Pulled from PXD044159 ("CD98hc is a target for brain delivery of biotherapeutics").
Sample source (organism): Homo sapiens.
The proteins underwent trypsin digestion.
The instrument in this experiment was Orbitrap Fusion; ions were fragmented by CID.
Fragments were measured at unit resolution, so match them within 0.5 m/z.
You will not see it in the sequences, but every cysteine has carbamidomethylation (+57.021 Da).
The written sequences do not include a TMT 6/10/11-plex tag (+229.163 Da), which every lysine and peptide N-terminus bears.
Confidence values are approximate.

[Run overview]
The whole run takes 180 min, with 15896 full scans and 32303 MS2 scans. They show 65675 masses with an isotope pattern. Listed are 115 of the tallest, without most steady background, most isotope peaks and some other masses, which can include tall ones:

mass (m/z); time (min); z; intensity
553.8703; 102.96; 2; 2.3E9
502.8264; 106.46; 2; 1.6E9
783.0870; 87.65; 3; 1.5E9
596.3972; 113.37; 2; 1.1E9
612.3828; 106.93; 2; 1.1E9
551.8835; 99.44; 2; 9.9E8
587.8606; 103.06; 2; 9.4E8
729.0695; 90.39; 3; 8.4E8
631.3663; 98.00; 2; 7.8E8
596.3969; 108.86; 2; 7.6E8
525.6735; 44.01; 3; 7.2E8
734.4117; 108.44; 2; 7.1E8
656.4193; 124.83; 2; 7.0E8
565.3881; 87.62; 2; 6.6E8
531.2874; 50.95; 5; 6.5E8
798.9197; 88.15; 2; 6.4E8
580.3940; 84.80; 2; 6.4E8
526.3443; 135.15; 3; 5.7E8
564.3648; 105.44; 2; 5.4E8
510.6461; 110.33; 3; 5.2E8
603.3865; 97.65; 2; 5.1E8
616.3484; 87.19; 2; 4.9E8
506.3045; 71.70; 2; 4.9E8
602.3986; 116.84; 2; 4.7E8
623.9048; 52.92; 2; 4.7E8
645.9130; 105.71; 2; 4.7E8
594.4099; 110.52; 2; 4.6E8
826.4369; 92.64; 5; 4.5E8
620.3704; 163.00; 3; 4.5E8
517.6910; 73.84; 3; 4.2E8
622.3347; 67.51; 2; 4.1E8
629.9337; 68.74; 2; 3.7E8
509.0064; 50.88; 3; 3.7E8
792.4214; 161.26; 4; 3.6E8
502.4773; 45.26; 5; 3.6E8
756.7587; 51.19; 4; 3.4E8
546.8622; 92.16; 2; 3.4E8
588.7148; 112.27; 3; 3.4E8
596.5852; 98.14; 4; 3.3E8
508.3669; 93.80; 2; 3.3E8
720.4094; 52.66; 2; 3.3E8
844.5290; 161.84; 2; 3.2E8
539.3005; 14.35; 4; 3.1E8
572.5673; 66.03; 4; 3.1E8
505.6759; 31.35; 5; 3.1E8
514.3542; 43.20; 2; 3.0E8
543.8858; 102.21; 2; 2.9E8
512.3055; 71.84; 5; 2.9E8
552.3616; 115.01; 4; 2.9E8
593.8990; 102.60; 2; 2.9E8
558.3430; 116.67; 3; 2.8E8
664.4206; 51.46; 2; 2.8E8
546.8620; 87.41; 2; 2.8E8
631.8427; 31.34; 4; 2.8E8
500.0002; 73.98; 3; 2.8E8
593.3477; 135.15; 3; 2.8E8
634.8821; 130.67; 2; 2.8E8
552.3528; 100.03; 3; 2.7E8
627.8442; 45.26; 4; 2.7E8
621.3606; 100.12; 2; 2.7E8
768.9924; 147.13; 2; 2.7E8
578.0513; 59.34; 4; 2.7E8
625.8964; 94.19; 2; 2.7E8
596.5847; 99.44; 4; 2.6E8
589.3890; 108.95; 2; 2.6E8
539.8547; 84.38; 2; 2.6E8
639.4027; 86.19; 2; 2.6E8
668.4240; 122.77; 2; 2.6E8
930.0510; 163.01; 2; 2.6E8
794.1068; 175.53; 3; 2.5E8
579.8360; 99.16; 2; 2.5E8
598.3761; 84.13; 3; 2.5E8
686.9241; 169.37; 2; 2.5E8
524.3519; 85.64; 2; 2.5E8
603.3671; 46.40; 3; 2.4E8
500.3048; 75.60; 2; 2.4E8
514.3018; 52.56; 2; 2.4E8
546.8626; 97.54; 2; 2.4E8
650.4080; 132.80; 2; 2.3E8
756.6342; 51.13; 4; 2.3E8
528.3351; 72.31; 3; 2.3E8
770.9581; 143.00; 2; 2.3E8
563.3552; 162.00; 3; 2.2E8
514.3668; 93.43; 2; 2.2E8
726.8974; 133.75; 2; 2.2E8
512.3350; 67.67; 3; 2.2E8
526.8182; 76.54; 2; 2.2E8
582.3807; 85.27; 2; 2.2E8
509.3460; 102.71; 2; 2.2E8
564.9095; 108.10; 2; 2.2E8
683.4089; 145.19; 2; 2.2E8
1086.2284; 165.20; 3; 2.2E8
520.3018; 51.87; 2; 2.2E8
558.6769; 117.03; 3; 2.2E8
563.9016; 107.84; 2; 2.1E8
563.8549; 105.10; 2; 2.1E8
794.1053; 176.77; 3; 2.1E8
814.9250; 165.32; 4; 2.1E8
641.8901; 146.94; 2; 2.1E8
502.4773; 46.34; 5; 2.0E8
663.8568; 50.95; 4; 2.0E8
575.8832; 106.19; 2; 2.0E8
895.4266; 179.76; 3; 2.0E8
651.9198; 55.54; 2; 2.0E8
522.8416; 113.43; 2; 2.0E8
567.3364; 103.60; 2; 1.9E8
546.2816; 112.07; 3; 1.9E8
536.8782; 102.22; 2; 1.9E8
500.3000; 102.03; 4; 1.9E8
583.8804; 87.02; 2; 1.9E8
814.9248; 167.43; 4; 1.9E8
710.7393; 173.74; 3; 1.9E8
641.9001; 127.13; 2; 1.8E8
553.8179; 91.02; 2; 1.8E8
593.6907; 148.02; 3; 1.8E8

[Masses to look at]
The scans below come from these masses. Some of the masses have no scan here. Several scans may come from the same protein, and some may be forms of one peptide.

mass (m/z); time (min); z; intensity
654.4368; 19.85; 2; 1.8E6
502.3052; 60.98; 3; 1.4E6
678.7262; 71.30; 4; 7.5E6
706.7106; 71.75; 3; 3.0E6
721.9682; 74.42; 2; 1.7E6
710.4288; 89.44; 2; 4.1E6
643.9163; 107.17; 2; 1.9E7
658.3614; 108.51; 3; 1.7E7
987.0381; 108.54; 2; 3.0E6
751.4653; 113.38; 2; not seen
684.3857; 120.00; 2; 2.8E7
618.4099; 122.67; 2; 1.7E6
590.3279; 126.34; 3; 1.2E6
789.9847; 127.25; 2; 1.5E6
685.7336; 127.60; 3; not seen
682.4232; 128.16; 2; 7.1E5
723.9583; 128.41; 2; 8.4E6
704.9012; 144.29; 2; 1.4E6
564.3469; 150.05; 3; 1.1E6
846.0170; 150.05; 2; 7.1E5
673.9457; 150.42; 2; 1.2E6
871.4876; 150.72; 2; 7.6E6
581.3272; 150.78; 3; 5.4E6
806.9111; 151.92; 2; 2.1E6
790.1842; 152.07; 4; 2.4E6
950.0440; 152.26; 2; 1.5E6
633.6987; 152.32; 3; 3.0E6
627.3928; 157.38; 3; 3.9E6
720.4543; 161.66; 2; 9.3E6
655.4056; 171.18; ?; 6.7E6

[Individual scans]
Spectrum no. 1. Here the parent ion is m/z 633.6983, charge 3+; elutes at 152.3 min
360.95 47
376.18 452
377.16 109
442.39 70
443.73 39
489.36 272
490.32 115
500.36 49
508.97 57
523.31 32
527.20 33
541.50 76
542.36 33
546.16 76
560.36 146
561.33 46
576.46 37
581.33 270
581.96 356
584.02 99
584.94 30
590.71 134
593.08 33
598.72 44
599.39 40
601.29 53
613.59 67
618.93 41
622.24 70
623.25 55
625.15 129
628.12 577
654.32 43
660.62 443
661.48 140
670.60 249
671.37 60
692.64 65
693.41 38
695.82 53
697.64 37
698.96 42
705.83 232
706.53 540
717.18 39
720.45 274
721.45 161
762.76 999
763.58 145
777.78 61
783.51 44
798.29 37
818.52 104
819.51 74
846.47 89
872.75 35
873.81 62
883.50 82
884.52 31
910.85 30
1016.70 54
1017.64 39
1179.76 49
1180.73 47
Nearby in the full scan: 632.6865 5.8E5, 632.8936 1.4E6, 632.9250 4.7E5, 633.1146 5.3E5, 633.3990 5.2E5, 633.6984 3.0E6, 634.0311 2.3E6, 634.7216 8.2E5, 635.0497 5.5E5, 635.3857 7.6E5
Peak labels: {"y1 +K": 376.18, "y2 +L": 489.36, "y3 +A": 560.36, "y4 +C": 720.45, "y5 +Y": 883.50, "y7^2 +PT": 541.50, "b5": 818.52, "b7 +PT": 1016.70, "b8 +Y": 1179.76, "b8^2": 590.71, "b9^2 +C": 670.60, "b10^2 +A": 705.83, "b11^2 +L": 762.76, "b8-H2O^2": 581.33, "y1+i": 377.16, "y2+i": 490.32, "y3+i": 561.33, "y4+i": 721.45, "y5+i": 884.52, "b7+i": 1017.64}
Proposed sequence: LLTFNPTYCALK
Est. probability: 99%
Alternatives: none in contention
Protein: Ubiquitin conjugation factor E4 A (UBE4A, Q14139)

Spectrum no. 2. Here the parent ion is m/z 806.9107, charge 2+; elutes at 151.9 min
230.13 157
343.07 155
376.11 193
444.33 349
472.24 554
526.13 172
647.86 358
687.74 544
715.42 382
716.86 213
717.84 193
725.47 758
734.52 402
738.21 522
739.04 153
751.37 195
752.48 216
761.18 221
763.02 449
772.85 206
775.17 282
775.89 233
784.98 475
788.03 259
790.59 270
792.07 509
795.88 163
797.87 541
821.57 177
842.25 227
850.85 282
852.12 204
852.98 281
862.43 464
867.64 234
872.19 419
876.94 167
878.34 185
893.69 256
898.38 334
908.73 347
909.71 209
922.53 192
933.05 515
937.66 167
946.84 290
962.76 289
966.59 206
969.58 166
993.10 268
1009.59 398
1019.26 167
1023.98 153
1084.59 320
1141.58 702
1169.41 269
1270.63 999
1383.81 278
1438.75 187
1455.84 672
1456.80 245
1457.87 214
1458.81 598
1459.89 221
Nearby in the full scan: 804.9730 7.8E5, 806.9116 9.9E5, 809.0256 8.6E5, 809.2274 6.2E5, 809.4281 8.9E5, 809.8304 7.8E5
Peak labels: {"y6": 751.37, "y7 +F": 898.38, "y8 +W": 1084.59, "y9 +G": 1141.58, "y10 +E": 1270.63, "b2 +LE": 472.24, "b4 +GW": 715.42, "b5 +F": 862.43, "b6 +F": 1009.59, "b10": 1438.75, "y4 or a2": 444.33, "p-H2O^2": 797.87}
Proposed sequence: LEGWFFCTPAR
Est. probability: 99%
Alternatives: none in contention
Protein: Sphingolipid delta(4)-desaturase/C4-monooxygenase DES2 (DEGS2, Q6QHC5)

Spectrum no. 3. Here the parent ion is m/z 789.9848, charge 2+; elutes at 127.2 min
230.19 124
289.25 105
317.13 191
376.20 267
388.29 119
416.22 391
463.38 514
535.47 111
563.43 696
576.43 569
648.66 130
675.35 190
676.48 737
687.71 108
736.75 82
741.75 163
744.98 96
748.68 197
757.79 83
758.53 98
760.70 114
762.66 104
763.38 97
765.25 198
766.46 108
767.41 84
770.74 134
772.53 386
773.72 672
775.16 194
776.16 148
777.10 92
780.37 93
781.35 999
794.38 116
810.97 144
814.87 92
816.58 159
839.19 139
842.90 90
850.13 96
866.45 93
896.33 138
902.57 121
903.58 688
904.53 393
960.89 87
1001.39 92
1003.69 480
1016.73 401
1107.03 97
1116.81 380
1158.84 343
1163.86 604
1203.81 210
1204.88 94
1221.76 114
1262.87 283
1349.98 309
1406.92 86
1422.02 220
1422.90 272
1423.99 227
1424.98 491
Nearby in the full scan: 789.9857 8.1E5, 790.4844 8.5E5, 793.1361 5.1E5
Peak labels: {"y2 +SK": 463.38, "y3 +L": 576.43, "y6 +NNV": 903.58, "y7 +I": 1016.73, "y8 +F": 1163.86, "y9 +V": 1262.87, "b1 +S": 317.13, "b2 +V": 416.22, "b3 +F": 563.43, "b4 +I": 676.48, "b7 +NNV": 1003.69, "b8 +L": 1116.81, "b9 +S": 1203.81, "a1": 289.25, "a2": 388.29, "a3": 535.47, "b5-H2O or y5-NH3": 772.53, "p-H2O^2": 781.35, "b9+i": 1204.88}
Proposed sequence: SVFINNVLSK
Est. probability: 99%
Alternatives: none in contention
Protein: Protein ELYS (AHCTF1, Q8WYP5)

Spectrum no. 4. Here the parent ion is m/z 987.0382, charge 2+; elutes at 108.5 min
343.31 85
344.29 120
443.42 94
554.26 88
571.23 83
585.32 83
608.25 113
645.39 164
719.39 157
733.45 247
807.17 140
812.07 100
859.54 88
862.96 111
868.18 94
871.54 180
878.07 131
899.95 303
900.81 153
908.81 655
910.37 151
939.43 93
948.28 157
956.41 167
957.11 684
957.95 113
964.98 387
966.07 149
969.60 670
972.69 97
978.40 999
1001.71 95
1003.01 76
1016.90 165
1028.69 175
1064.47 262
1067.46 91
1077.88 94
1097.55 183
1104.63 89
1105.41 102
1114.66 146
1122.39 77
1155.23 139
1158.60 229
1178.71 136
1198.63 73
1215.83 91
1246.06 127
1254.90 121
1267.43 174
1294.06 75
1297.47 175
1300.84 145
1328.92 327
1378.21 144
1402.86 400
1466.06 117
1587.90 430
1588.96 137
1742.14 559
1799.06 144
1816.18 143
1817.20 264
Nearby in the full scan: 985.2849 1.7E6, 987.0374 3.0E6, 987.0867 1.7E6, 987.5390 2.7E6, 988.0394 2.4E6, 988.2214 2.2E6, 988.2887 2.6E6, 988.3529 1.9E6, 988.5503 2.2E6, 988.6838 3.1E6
Peak labels: {"y5": 645.39, "y7 +TL": 859.54, "y8 +L": 972.69, "y9 +W": 1158.60, "y11 +PF": 1402.86, "y13 +GQ": 1587.90, "b2 +RG": 443.42, "b6": 1001.71, "b7 +L": 1114.66, "b8 +T": 1215.83, "b9 +L": 1328.92, "b10 +H": 1466.06, "b11^2 +F": 807.17, "b12 +E": 1742.14, "b12^2": 871.54, "b13 +G": 1799.06, "b13^2": 899.95, "y3-H2O": 343.31, "y3-NH3": 344.29, "b8-NH3": 1198.63, "a9": 1300.84, "p-H2O^2": 978.40, "y13+i": 1588.96}
Proposed sequence: RGQPFWLTLHFEGR
Est. probability: 99%
Alternatives: none in contention
Protein: Protein-glutamine gamma-glutamyltransferase 2 (TGM2, P21980)

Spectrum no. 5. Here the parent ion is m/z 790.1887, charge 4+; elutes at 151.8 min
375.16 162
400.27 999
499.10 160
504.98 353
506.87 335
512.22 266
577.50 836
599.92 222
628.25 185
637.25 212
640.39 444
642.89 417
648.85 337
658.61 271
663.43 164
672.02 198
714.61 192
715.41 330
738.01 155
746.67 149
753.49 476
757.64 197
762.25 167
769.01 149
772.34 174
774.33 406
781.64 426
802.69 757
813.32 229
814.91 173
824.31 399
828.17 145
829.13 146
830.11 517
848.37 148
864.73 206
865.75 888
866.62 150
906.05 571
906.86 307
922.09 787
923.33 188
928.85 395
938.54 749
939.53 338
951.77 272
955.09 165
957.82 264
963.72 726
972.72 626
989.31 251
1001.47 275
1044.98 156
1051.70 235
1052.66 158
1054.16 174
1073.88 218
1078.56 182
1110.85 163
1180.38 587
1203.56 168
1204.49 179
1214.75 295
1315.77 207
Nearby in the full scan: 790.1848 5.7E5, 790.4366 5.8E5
Peak labels: {"y3 +SIR": 375.16, "y4 +H": 512.22, "y5 +Q": 640.39, "y6 +L": 753.49, "y8 +NA": 938.54, "y9 +L": 1051.70, "y10 +Y": 1214.75, "y11 +T": 1315.77, "y11^2": 658.61, "y14^2 +QAL": 814.91, "y19^2": 1073.88, "y21^2 +VN": 1180.38, "b3^2 +KPD": 400.27, "b5^2 +VN": 506.87, "b6^2 +W": 599.92, "b8^2 +GS": 672.02, "b11^2 +STQ": 830.11, "b12^2 +A": 865.75, "b13^2 +L": 922.09, "b14^2 +T": 972.72, "b15^2 +Y": 1054.16, "b16^2 +L": 1110.85, "b21^3": 928.85, "b22^3 +S": 957.82, "b14-H2O^2": 963.72, "y8+i": 939.53, "y9+i": 1052.66}
Proposed sequence: KPDVNWGSSTQALTYLNALQHSIR
Est. probability: 90%
Alternatives: none in contention
Protein: Solute carrier family 12 member 2 (SLC12A2, P55011)

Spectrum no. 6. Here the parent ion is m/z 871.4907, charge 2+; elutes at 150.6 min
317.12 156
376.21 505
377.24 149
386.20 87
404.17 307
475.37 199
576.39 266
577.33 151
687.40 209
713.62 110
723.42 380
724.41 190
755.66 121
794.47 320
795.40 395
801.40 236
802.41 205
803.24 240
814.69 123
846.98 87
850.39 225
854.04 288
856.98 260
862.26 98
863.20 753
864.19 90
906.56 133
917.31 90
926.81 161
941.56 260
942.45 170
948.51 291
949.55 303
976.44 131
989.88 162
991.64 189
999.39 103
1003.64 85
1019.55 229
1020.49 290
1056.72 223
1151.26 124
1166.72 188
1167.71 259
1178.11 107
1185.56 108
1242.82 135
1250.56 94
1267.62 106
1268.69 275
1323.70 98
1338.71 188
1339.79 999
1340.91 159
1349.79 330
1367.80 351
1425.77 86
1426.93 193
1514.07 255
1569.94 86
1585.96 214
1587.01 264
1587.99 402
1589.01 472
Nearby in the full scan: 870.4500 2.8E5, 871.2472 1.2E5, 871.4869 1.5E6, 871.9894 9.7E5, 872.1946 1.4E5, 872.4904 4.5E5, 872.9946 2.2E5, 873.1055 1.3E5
Peak labels: {"y2 +VK": 475.37, "y3 +T": 576.39, "y4 +F": 723.42, "y5 +A": 794.47, "y6 +F": 941.56, "y9 +PWN": 1338.71, "y10 +S": 1425.77, "y10^2": 713.62, "b1 +S": 317.12, "b2 +S": 404.17, "b4 +PW": 687.40, "b5 +N": 801.40, "b6 +F": 948.51, "b7 +A": 1019.55, "b8 +F": 1166.72, "b9 +T": 1267.62, "b2-H2O": 386.20, "b9-NH3": 1250.56, "a2 or y1": 376.21, "y4+i": 724.41, "y6+i": 942.45}
Proposed sequence: SSPWNFAFTVK
Est. probability: 99%
Alternatives: none in contention
Protein: Band 4.1-like protein 1 (EPB41L1, Q9H4G0)

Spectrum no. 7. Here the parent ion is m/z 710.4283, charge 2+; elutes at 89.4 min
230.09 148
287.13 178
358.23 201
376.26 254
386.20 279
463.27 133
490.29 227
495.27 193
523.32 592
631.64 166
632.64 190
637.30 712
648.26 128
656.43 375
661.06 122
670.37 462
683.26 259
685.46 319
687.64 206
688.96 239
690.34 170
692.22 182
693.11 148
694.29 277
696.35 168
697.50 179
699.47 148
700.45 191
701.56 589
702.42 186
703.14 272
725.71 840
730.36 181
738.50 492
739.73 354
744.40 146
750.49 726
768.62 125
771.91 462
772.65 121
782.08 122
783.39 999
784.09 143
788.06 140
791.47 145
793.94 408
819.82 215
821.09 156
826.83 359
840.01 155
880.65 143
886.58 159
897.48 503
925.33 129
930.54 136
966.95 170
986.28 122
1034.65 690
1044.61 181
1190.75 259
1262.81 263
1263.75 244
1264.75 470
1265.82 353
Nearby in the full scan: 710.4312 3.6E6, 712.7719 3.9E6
Peak labels: {"y1 +K": 376.26, "y2 +N": 490.29, "y3 +F": 637.30, "y4 +I": 750.49, "y5 +F": 897.48, "y6 +H": 1034.65, "b1 +G": 287.13, "b2 +V": 386.20, "b3 +H": 523.32, "b4 +F": 670.37, "b5 +I": 783.39, "b6 +F": 930.54, "b7 +N": 1044.61, "a3": 495.27, "a2 or y1-H2O": 358.23, "p-H2O^2": 701.56}
Proposed sequence: GVHFIFNK
Est. probability: 99%
Alternatives: none in contention
Protein: NADPH oxidase 2 (CYBB, P04839)

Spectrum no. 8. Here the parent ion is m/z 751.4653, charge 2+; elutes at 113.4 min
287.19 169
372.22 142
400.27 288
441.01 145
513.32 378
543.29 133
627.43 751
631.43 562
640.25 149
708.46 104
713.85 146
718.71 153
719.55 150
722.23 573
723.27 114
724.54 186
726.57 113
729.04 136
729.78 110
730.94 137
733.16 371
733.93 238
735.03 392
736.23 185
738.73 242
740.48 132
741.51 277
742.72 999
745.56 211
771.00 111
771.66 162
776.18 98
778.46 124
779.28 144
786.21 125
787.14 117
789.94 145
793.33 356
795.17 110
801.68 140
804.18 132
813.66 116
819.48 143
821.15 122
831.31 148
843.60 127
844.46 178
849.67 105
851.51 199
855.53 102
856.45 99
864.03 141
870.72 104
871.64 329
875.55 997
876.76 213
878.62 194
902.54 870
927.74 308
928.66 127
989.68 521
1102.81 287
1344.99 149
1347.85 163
Peak labels: {"y4": 631.43, "y5 +F": 778.46, "y6 +P": 875.55, "y7 +N": 989.68, "y8 +I": 1102.81, "b1 +G": 287.19, "b2 +I": 400.27, "b3 +I": 513.32, "b4 +N": 627.43, "b5 +P": 724.54, "b6 +F": 871.64, "a2": 372.22, "p-H2O^2": 742.72}
Proposed sequence: GIINPFPASK
Est. probability: 90%
Alternatives: none in contention
Protein: Kinesin-like protein KIF21A (KIF21A, Q7Z4S6)

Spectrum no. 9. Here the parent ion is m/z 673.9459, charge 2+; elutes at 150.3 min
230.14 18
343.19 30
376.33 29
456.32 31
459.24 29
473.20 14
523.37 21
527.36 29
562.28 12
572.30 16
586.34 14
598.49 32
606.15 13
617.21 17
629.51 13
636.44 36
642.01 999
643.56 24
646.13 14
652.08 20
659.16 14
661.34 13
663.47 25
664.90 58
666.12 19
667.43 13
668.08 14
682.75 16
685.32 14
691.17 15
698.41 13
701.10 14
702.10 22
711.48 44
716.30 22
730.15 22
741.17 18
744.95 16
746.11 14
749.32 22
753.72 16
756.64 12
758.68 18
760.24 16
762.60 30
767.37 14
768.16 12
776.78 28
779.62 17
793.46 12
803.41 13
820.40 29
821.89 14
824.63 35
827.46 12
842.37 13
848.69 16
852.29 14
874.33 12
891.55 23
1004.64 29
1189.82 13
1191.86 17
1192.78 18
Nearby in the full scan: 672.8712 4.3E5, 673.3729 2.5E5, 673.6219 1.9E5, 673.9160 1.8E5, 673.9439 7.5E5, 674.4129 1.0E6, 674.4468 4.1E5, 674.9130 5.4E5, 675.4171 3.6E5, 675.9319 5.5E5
Peak labels: {"y1 +K": 376.33, "y2 +M[+15.9949]": 523.37, "y3 +I": 636.44, "y5 +AI": 820.40, "y6 +A": 891.55, "y7 +L": 1004.64, "b1 +I": 343.19, "b2 +L": 456.32, "b3 +A": 527.36, "b4 +A": 598.49, "b5 +I": 711.48, "b6 +I": 824.63, "p-H2O^2": 664.90}
Proposed sequence: ILAAIIM[+15.9949]K
Est. probability: 99%
Alternatives: none in contention
Protein: Double-stranded RNA-specific adenosine deaminase (ADAR, P55265)

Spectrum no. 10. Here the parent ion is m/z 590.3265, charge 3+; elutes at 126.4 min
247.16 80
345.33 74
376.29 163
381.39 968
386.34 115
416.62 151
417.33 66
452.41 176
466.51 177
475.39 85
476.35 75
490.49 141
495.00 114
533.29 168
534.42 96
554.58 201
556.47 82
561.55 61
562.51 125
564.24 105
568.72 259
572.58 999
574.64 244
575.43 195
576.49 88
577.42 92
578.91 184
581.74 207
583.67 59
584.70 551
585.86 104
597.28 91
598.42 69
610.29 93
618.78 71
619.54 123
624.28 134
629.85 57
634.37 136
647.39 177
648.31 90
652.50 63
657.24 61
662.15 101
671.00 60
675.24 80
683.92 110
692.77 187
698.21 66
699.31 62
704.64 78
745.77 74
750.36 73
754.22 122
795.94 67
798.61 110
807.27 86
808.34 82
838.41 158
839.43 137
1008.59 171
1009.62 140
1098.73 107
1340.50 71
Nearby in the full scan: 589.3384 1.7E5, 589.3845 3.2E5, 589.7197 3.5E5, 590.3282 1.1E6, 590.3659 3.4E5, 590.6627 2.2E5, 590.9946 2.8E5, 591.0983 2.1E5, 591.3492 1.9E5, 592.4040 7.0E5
Peak labels: {"y4": 533.29, "y5 +T": 634.37, "y7 +GF": 838.41, "y9 +AV": 1008.59, "y10^2 +D": 562.51, "b4^2": 381.39, "b6^2 +AV": 466.51, "b7^2 +G": 495.00, "b8^2 +F": 568.72, "b9^2 +T": 618.78, "b1 or y3": 386.34, "y12^2 or b10^2": 692.77, "p-H2O^3": 584.70, "y9+i": 1009.62}
Proposed sequence: RIFDAVGFTFPNR
Est. probability: 99%
Alternatives: none in contention
Protein: Neurochondrin (NCDN, Q9UBB6)

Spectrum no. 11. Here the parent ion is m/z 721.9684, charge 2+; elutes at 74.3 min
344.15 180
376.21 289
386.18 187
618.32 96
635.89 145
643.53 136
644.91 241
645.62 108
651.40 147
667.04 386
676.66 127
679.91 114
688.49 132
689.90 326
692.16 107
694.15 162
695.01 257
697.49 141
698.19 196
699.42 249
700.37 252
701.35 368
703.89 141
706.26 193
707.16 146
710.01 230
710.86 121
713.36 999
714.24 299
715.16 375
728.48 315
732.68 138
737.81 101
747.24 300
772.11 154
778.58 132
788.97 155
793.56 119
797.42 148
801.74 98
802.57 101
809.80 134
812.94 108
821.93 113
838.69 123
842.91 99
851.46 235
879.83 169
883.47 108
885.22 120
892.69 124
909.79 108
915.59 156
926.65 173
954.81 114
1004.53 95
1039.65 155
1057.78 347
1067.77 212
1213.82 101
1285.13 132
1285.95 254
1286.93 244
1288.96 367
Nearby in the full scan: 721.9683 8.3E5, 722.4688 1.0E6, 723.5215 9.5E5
Peak labels: {"y1 +K": 376.21, "y5": 728.48, "y7 +VV": 926.65, "y8 +M": 1057.78, "b1 +R": 386.18, "b4 +MVV": 715.16, "b6 +PA": 883.47, "b8 +AL": 1067.77, "b4-H2O": 697.49, "p-H2O^2": 713.36}
Proposed sequence: RMVVPAALK
Est. probability: 99%
Alternatives: none in contention
Protein: Large ribosomal subunit protein uL13 (RPL13A, P40429) (or a close relative)

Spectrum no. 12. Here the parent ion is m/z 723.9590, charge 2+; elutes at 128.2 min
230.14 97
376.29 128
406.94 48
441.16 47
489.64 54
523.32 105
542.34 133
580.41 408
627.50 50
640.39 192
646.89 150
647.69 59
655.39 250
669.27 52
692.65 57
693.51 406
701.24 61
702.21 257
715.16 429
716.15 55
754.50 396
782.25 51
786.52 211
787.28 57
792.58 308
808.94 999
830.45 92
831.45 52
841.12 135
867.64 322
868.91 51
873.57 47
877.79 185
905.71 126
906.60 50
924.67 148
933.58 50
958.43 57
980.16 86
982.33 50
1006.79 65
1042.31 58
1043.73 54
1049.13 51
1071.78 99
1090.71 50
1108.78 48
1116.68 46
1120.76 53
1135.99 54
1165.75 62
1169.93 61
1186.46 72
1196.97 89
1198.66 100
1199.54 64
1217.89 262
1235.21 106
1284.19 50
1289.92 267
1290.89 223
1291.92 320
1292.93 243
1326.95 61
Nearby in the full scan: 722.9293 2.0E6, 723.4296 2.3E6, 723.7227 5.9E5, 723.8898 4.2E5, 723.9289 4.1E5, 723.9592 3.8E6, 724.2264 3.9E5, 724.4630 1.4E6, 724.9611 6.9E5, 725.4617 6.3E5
Peak labels: {"y1 +K": 376.29, "y2 +F": 523.32, "y3 +G": 580.41, "y4 +L": 693.51, "y5 +V": 792.58, "y6 +L": 905.71, "y7 +T": 1006.79, "y8 +N": 1120.76, "b2 +PN": 441.16, "b3 +T": 542.34, "b4 +L": 655.39, "b5 +V": 754.50, "b6 +L": 867.64, "b7 +G": 924.67, "b8 +F": 1071.78, "a4": 627.50, "a8": 1043.73, "p-H2O^2": 715.16}
Proposed sequence: PNTLVLGFK
Est. probability: 99%
Alternatives: none in contention
Protein: Solute carrier family 12 member 2 (SLC12A2, P55011)

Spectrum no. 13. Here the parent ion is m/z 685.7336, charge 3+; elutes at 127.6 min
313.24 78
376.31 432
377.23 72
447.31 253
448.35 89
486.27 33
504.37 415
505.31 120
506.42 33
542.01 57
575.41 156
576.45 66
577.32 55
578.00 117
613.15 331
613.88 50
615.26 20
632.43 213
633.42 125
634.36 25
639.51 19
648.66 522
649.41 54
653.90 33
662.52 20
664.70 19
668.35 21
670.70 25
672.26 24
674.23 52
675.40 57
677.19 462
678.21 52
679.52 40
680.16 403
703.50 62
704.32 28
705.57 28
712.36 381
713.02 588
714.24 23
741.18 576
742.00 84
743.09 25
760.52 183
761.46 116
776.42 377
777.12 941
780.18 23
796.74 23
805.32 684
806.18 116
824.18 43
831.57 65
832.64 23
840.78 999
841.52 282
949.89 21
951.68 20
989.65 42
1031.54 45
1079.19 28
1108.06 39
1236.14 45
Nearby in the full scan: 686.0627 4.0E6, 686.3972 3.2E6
Peak labels: {"y1 +K": 376.31, "y2 +A": 447.31, "y3 +G": 504.37, "y4 +A": 575.41, "y5 +G": 632.43, "y6 +A": 703.50, "y7 +G": 760.52, "b12^2": 542.01, "b14^2 +AA": 613.15, "b15^2 +A": 648.66, "b16^2 +G": 677.19, "b17^2 +A": 712.36, "b18^2 +G": 741.18, "b19^2 +A": 776.42, "b20^2 +G": 805.32, "b21^2 +A": 840.78, "a9": 841.52, "y1+i": 377.23, "y2+i": 448.35, "y3+i": 505.31, "y4+i": 576.45, "y6+i": 704.32, "y7+i": 761.46}
Proposed sequence: AAAAAAAAAAAAAAAGAGAGAK
Est. probability: 90%
Alternatives: none in contention
Protein: Solute carrier family 12 member 2 (SLC12A2, P55011)

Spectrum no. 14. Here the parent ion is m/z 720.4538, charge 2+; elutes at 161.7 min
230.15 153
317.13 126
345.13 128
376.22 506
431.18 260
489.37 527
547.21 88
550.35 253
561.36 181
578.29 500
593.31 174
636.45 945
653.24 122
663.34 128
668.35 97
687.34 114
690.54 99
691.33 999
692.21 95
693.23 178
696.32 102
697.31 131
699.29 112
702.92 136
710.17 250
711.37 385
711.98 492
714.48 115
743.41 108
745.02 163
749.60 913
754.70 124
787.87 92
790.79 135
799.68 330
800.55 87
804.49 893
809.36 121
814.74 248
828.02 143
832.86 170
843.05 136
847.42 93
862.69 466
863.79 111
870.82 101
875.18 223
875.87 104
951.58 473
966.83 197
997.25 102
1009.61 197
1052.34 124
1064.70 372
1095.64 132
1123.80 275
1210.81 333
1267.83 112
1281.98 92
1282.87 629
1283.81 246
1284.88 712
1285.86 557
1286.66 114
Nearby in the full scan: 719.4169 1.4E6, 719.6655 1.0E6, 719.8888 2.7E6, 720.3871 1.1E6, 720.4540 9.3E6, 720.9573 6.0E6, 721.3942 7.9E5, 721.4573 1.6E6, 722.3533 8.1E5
Peak labels: {"y1 +K": 376.22, "y2 +L": 489.37, "y3 +F": 636.45, "y4 +I": 749.60, "y5 +I": 862.69, "y6 +F": 1009.61, "y7 +N": 1123.80, "b1 +S": 317.13, "b2 +N": 431.18, "b3 +F": 578.29, "b4 +I": 691.33, "b5 +I": 804.49, "b6 +F": 951.58, "b7 +L": 1064.70, "b3-NH3": 561.36, "a3": 550.35, "p-H2O^2": 711.37, "b4+i": 692.21, "y5+i": 863.79}
Proposed sequence: SNFIIFLK
Est. probability: 99%
Alternatives: none in contention
Protein: P2Y purinoceptor 12 (P2RY12, Q9H244)

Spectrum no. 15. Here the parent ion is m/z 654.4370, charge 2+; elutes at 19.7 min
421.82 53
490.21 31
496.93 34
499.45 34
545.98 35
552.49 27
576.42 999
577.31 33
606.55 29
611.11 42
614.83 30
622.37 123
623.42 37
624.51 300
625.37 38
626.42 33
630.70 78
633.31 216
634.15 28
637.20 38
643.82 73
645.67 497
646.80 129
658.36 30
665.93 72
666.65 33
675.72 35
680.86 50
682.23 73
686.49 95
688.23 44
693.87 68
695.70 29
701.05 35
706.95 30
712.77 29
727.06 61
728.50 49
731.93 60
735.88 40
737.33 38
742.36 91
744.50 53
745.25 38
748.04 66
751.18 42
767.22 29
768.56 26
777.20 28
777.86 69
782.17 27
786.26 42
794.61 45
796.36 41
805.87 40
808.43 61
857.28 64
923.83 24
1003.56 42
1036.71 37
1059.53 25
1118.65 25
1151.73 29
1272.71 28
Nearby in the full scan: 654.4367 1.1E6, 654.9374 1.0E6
Peak labels: {"y5": 622.37, "b2 +VK": 686.49, "b5 +PPR": 1036.71, "p-H2O^2": 645.67, "y5+i": 623.42}
Proposed sequence: VKPPRPR
Est. probability: 90%
Alternatives: none in contention
Protein: Band 4.1-like protein 1 (EPB41L1, Q9H4G0)

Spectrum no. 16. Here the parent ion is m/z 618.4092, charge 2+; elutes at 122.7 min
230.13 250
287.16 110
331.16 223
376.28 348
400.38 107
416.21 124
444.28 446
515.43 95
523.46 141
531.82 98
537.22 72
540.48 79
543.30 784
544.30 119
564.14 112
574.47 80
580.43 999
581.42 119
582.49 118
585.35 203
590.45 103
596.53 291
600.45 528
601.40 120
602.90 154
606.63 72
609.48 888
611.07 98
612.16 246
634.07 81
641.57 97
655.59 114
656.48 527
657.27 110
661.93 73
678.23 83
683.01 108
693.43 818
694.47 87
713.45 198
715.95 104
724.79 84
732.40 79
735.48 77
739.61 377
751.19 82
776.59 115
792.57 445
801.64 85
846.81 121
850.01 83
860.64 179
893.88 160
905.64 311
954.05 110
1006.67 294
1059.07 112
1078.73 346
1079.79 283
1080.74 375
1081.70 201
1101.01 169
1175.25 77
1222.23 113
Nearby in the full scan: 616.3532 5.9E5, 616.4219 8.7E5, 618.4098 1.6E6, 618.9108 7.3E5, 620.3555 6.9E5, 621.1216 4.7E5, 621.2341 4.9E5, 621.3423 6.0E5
Against scan 12, this peptide measures about 211.10 Da lighter. Recurring here: scan 12's y1, y2, y3, y4, y5 and y6. Shifted by that mass: scan 12's b3 to 331.16 (b1 here), b4 to 444.28 (b2 here), b5 to 543.30 (b3 here), b6 to 656.48 (b4 here), b7 to 713.45 (b5 here).
Peak labels: {"y1 +K": 376.28, "y2 +F": 523.46, "y3 +G": 580.43, "y4 +L": 693.43, "y5 +V": 792.57, "y6 +L": 905.64, "b1 +T": 331.16, "b2 +L": 444.28, "b3 +V": 543.30, "b4 +L": 656.48, "b5 +G": 713.45, "b6 +F": 860.64, "a2": 416.21, "a3": 515.43, "p-H2O^2": 609.48, "b3+i": 544.30, "y3+i": 581.42, "y4+i": 694.47}
Proposed sequence: TLVLGFK
Est. probability: 99%
Alternatives: none in contention
Protein: Solute carrier family 12 member 2 (SLC12A2, P55011)

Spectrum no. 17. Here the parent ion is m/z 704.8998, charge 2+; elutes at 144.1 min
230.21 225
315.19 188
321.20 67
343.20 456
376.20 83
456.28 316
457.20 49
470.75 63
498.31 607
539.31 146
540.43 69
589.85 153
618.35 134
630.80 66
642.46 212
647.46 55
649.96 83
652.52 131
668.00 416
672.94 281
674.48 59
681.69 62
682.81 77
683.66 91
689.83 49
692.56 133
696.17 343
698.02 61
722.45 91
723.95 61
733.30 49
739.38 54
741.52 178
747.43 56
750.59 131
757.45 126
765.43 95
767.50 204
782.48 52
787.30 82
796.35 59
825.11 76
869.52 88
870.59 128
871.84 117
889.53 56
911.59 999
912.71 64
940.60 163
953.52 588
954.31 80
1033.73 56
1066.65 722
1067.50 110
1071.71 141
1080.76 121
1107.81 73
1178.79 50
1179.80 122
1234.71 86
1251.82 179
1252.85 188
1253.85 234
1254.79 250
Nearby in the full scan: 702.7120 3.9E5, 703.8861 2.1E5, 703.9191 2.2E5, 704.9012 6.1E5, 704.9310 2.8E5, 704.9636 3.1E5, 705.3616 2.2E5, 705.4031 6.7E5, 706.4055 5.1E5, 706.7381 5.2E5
Peak labels: {"y5": 668.00, "y6 +V": 767.50, "y7 +W": 953.52, "y8 +L": 1066.65, "b1 +I": 343.20, "b2 +L": 456.28, "b3 +W": 642.46, "b4 +V": 741.52, "b5 +Q": 869.52, "b6 +A": 940.60, "b7 +M": 1071.71, "b8 +Y": 1234.71, "y2-NH3": 321.20, "a1": 315.19, "p-H2O^2": 696.17, "b2+i": 457.20, "y8+i": 1067.50}
Proposed sequence: ILWVQAMYR
Est. probability: 99%
Alternatives: none in contention
Protein: Calcium-dependent secretion activator 1 (CADPS, Q9ULU8) (or a close relative)

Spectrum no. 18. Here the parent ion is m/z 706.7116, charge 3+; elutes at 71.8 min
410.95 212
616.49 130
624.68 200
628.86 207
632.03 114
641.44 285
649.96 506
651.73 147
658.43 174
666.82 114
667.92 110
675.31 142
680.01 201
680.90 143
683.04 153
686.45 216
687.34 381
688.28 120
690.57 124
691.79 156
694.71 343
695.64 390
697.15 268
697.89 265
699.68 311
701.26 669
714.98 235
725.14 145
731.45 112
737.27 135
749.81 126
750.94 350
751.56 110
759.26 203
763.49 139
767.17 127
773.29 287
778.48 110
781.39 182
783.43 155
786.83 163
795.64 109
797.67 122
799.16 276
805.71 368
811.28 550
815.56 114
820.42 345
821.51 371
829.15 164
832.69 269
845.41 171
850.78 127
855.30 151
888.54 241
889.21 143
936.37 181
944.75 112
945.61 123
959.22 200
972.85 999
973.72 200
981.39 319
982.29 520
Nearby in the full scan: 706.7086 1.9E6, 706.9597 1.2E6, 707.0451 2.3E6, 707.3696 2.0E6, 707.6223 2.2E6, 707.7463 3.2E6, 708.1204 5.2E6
Peak labels: {"y8": 820.42, "y8^2": 410.95, "y12^2": 694.71, "y15^2 +NSW": 888.54, "b8^2": 649.96, "b12^2": 811.28, "b15^2 +PPE": 972.85}
Proposed sequence: LNSWFQHRPPGAPPER
Est. probability: 90%
Alternatives: none in contention
Protein: Mannosyl-oligosaccharide glucosidase (MOGS, Q13724)

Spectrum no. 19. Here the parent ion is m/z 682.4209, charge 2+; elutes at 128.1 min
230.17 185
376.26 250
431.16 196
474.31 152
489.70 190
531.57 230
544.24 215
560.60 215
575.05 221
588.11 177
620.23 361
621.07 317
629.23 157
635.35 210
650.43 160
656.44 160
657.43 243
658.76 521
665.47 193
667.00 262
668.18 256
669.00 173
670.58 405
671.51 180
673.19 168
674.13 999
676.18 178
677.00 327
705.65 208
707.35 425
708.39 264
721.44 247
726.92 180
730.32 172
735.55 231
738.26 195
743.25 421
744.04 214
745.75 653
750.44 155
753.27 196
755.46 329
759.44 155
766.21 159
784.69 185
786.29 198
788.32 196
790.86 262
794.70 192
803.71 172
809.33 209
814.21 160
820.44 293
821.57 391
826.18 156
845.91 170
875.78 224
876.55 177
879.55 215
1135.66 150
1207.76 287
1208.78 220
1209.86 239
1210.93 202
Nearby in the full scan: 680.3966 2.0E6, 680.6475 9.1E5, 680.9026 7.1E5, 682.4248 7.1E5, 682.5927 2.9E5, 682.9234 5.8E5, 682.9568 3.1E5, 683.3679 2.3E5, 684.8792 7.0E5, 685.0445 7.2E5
Peak labels: {"y1 +K": 376.26, "y3 +ML": 620.23, "y4 +S": 707.35, "y5 +I": 820.44, "b2 +NS": 431.16, "b3 +L": 544.24, "b4 +I": 657.43}
Proposed sequence: NSLISMLK
Est. probability: 99%
Alternatives: none in contention
Protein: P2Y purinoceptor 12 (P2RY12, Q9H244)

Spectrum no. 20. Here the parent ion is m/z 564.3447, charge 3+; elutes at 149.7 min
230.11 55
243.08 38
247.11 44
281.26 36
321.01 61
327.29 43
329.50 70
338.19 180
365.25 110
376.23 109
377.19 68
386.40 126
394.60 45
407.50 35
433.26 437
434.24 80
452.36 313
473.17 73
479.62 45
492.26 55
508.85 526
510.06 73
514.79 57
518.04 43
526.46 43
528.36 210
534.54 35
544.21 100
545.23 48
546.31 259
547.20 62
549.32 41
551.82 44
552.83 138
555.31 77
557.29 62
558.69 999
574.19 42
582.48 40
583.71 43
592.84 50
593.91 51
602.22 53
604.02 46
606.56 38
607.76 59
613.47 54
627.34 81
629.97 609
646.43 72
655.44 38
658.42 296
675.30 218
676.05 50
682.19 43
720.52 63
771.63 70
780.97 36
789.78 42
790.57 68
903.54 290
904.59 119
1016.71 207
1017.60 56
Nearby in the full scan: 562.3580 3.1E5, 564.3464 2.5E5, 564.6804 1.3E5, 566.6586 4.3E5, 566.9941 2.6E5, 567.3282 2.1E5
Peak labels: {"y1 +K": 376.23, "y2 +G": 433.26, "y4 +NQ": 675.30, "y4^2": 338.19, "b6": 790.57, "b7 +L": 903.54, "b7^2": 452.36, "b8 +I": 1016.71, "b8^2": 508.85, "b10^2 +NQ": 629.97, "b11^2 or y4-NH3": 658.42, "p-H2O^3": 558.69, "y2+i": 434.24, "b7+i": 904.59, "b8+i": 1017.60}
Proposed sequence: LGFVSGLINQGK
Est. probability: 99%
Alternatives: none in contention
Protein: V-type proton ATPase 116 kDa subunit a 2 (ATP6V0A2, Q9Y487)

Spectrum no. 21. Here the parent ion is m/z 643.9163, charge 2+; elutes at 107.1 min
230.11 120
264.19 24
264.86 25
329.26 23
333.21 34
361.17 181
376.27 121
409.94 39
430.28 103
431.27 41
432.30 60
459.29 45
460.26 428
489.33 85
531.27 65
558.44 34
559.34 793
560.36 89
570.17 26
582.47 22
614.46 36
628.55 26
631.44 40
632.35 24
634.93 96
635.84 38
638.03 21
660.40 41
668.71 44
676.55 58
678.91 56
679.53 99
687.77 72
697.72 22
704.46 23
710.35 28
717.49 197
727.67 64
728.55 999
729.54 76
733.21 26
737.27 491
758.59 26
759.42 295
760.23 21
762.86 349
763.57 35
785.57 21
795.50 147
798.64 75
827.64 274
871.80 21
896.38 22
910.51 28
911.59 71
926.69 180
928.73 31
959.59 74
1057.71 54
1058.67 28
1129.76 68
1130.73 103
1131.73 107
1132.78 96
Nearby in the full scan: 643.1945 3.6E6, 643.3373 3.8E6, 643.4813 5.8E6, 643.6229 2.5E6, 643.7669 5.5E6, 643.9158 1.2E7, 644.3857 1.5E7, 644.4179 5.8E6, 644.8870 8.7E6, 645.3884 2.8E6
Compared with scan 11, the neutral mass is about 156.10 Da lighter. The peaks in common include that scan's y1, y5 and y7. Moved by the same mass: that scan's b4 to 559.34 (b3 here), b8 to 911.59 (b7 here).
Peak labels: {"y1 +K": 376.27, "y2 +L": 489.33, "y3 +A": 560.36, "y4 +A": 631.44, "y5 +P": 728.55, "y6 +V": 827.64, "y7 +V": 926.69, "b1 +M": 361.17, "b2 +V": 460.26, "b3 +V": 559.34, "b7": 911.59, "y4-NH3": 614.46, "a1": 333.21, "a2": 432.30, "a3": 531.27, "p-H2O^2": 634.93, "y5+i": 729.54}
Proposed sequence: MVVPAALK
Est. probability: 99%
Alternatives: none in contention
Protein: Large ribosomal subunit protein uL13 (RPL13A, P40429) (or a close relative)

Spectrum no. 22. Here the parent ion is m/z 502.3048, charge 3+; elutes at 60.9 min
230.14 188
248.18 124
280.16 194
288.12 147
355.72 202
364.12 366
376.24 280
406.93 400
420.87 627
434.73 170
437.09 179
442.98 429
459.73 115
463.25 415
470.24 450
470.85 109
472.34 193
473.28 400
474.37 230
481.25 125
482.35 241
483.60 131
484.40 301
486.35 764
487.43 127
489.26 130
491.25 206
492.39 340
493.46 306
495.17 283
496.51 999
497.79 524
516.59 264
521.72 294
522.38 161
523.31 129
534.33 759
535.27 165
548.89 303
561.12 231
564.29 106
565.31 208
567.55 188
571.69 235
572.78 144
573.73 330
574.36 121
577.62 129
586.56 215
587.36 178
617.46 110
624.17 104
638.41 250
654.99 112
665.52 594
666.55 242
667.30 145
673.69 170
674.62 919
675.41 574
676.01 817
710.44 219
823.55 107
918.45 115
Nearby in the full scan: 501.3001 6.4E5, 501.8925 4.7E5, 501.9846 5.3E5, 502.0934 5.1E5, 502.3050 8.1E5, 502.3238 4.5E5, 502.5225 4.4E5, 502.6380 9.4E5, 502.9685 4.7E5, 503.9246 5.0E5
Peak labels: {"y1 +K": 376.24, "y2 +S": 463.25, "y3 +A": 534.33, "y4 +M": 665.52, "b4^2": 364.12, "b5^2 +L": 420.87, "b6^2 +M": 486.35, "b7^2 +A": 521.72, "b8^2 +S": 565.31, "b2-H2O": 481.25, "b2-NH3": 482.35, "p-H2O^3": 496.51, "y3+i": 535.27, "y4+i": 666.55}
Proposed sequence: RLNNLMASK
Est. probability: 99%
Alternatives: none in contention
Protein: Gamma-aminobutyric acid receptor subunit alpha-1 (GABRA1, P14867) (or a close relative)

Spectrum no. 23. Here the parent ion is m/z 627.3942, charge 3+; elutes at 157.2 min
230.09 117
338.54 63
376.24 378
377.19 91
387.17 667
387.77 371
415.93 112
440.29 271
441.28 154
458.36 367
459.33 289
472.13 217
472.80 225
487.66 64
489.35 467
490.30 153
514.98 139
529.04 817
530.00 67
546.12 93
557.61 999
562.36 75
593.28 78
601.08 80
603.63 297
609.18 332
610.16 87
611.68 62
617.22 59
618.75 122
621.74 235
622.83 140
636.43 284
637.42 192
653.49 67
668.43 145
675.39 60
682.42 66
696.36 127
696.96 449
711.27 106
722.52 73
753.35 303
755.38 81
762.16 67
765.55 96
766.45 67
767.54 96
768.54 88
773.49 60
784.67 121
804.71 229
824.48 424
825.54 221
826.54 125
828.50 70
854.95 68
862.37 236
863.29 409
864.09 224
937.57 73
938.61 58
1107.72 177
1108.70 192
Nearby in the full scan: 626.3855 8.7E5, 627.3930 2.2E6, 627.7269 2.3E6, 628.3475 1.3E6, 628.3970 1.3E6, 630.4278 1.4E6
Peak labels: {"y1 +K": 376.24, "y2 +L": 489.35, "y3 +F": 636.43, "y4 +M": 767.54, "y5 +G": 824.48, "y6 +L": 937.57, "y8 +GL": 1107.72, "b3 +KAD": 773.49, "b3^2": 387.17, "b4^2 +G": 415.93, "b6^2 +LL": 529.04, "b7^2 +G": 557.61, "b9^2 +MF": 696.36, "b10^2 +L": 753.35, "b3-H2O": 755.38, "p-H2O^3": 621.74, "y1+i": 377.19, "y2+i": 490.30, "y5+i": 825.54}
Proposed sequence: KADGLLGMFLK
Est. probability: 99%
Alternatives: none in contention
Protein: ER membrane protein complex subunit 1 (EMC1, Q8N766)

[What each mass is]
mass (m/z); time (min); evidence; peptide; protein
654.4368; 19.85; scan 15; VKPPRPR; EPB41L1
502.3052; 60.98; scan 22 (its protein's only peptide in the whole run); RLNNLMASK; GABRA1 (or a close relative) (rests on one peptide)
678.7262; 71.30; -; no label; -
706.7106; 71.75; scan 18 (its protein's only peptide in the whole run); LNSWFQHRPPGAPPER; MOGS (rests on one peptide)
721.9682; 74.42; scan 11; RMVVPAALK; RPL13A (or a close relative)
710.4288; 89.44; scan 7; GVHFIFNK; CYBB
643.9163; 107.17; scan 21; MVVPAALK; RPL13A (or a close relative)
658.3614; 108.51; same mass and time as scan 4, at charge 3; RGQPFWLTLHFEGR; TGM2
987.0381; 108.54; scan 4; RGQPFWLTLHFEGR; TGM2
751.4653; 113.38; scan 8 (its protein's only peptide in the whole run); GIINPFPASK; KIF21A (rests on one peptide)
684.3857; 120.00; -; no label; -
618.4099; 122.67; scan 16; TLVLGFK; SLC12A2
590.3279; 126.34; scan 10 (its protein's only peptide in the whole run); RIFDAVGFTFPNR; NCDN (rests on one peptide)
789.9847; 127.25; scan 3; SVFINNVLSK; AHCTF1
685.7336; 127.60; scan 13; AAAAAAAAAAAAAAAGAGAGAK; SLC12A2
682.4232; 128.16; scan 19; NSLISMLK; P2RY12
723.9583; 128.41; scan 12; PNTLVLGFK; SLC12A2
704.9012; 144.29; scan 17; ILWVQAMYR; CADPS (or a close relative)
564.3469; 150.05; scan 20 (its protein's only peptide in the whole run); LGFVSGLINQGK; ATP6V0A2 (rests on one peptide)
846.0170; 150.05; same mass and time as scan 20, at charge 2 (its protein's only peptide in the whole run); LGFVSGLINQGK; ATP6V0A2 (rests on one peptide)
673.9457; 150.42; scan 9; ILAAIIM[+15.9949]K; ADAR
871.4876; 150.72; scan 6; SSPWNFAFTVK; EPB41L1
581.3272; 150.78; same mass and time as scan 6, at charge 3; SSPWNFAFTVK; EPB41L1
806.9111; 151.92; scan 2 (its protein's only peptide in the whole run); LEGWFFCTPAR; DEGS2 (rests on one peptide)
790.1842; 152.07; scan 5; KPDVNWGSSTQALTYLNALQHSIR; SLC12A2
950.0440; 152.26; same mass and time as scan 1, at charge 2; LLTFNPTYCALK; UBE4A
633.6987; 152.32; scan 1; LLTFNPTYCALK; UBE4A
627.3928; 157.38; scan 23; KADGLLGMFLK; EMC1
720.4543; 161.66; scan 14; SNFIIFLK; P2RY12
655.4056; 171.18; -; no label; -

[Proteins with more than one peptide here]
- Scans 5, 12, 13 and 16: 4 peptides of Solute carrier family 12 member 2 (SLC12A2, P55011). These scans cover residues 93-114, 753-776 and 881-889 of its 1212 residues.
- Scans 6 and 15: 2 peptides of Band 4.1-like protein 1 (EPB41L1, Q9H4G0). These scans cover residues 164-174 and 568-574 of its 881 residues.
- Scans 11 and 21: 2 peptides of Large ribosomal subunit protein uL13 (RPL13A, P40429). These scans cover residues 117-125 of its 203 residues. Each could also come from a close relative.
- Scans 14 and 19: 2 peptides of P2Y purinoceptor 12 (P2RY12, Q9H244). These scans cover residues 57-64 and 307-314 of its 342 residues.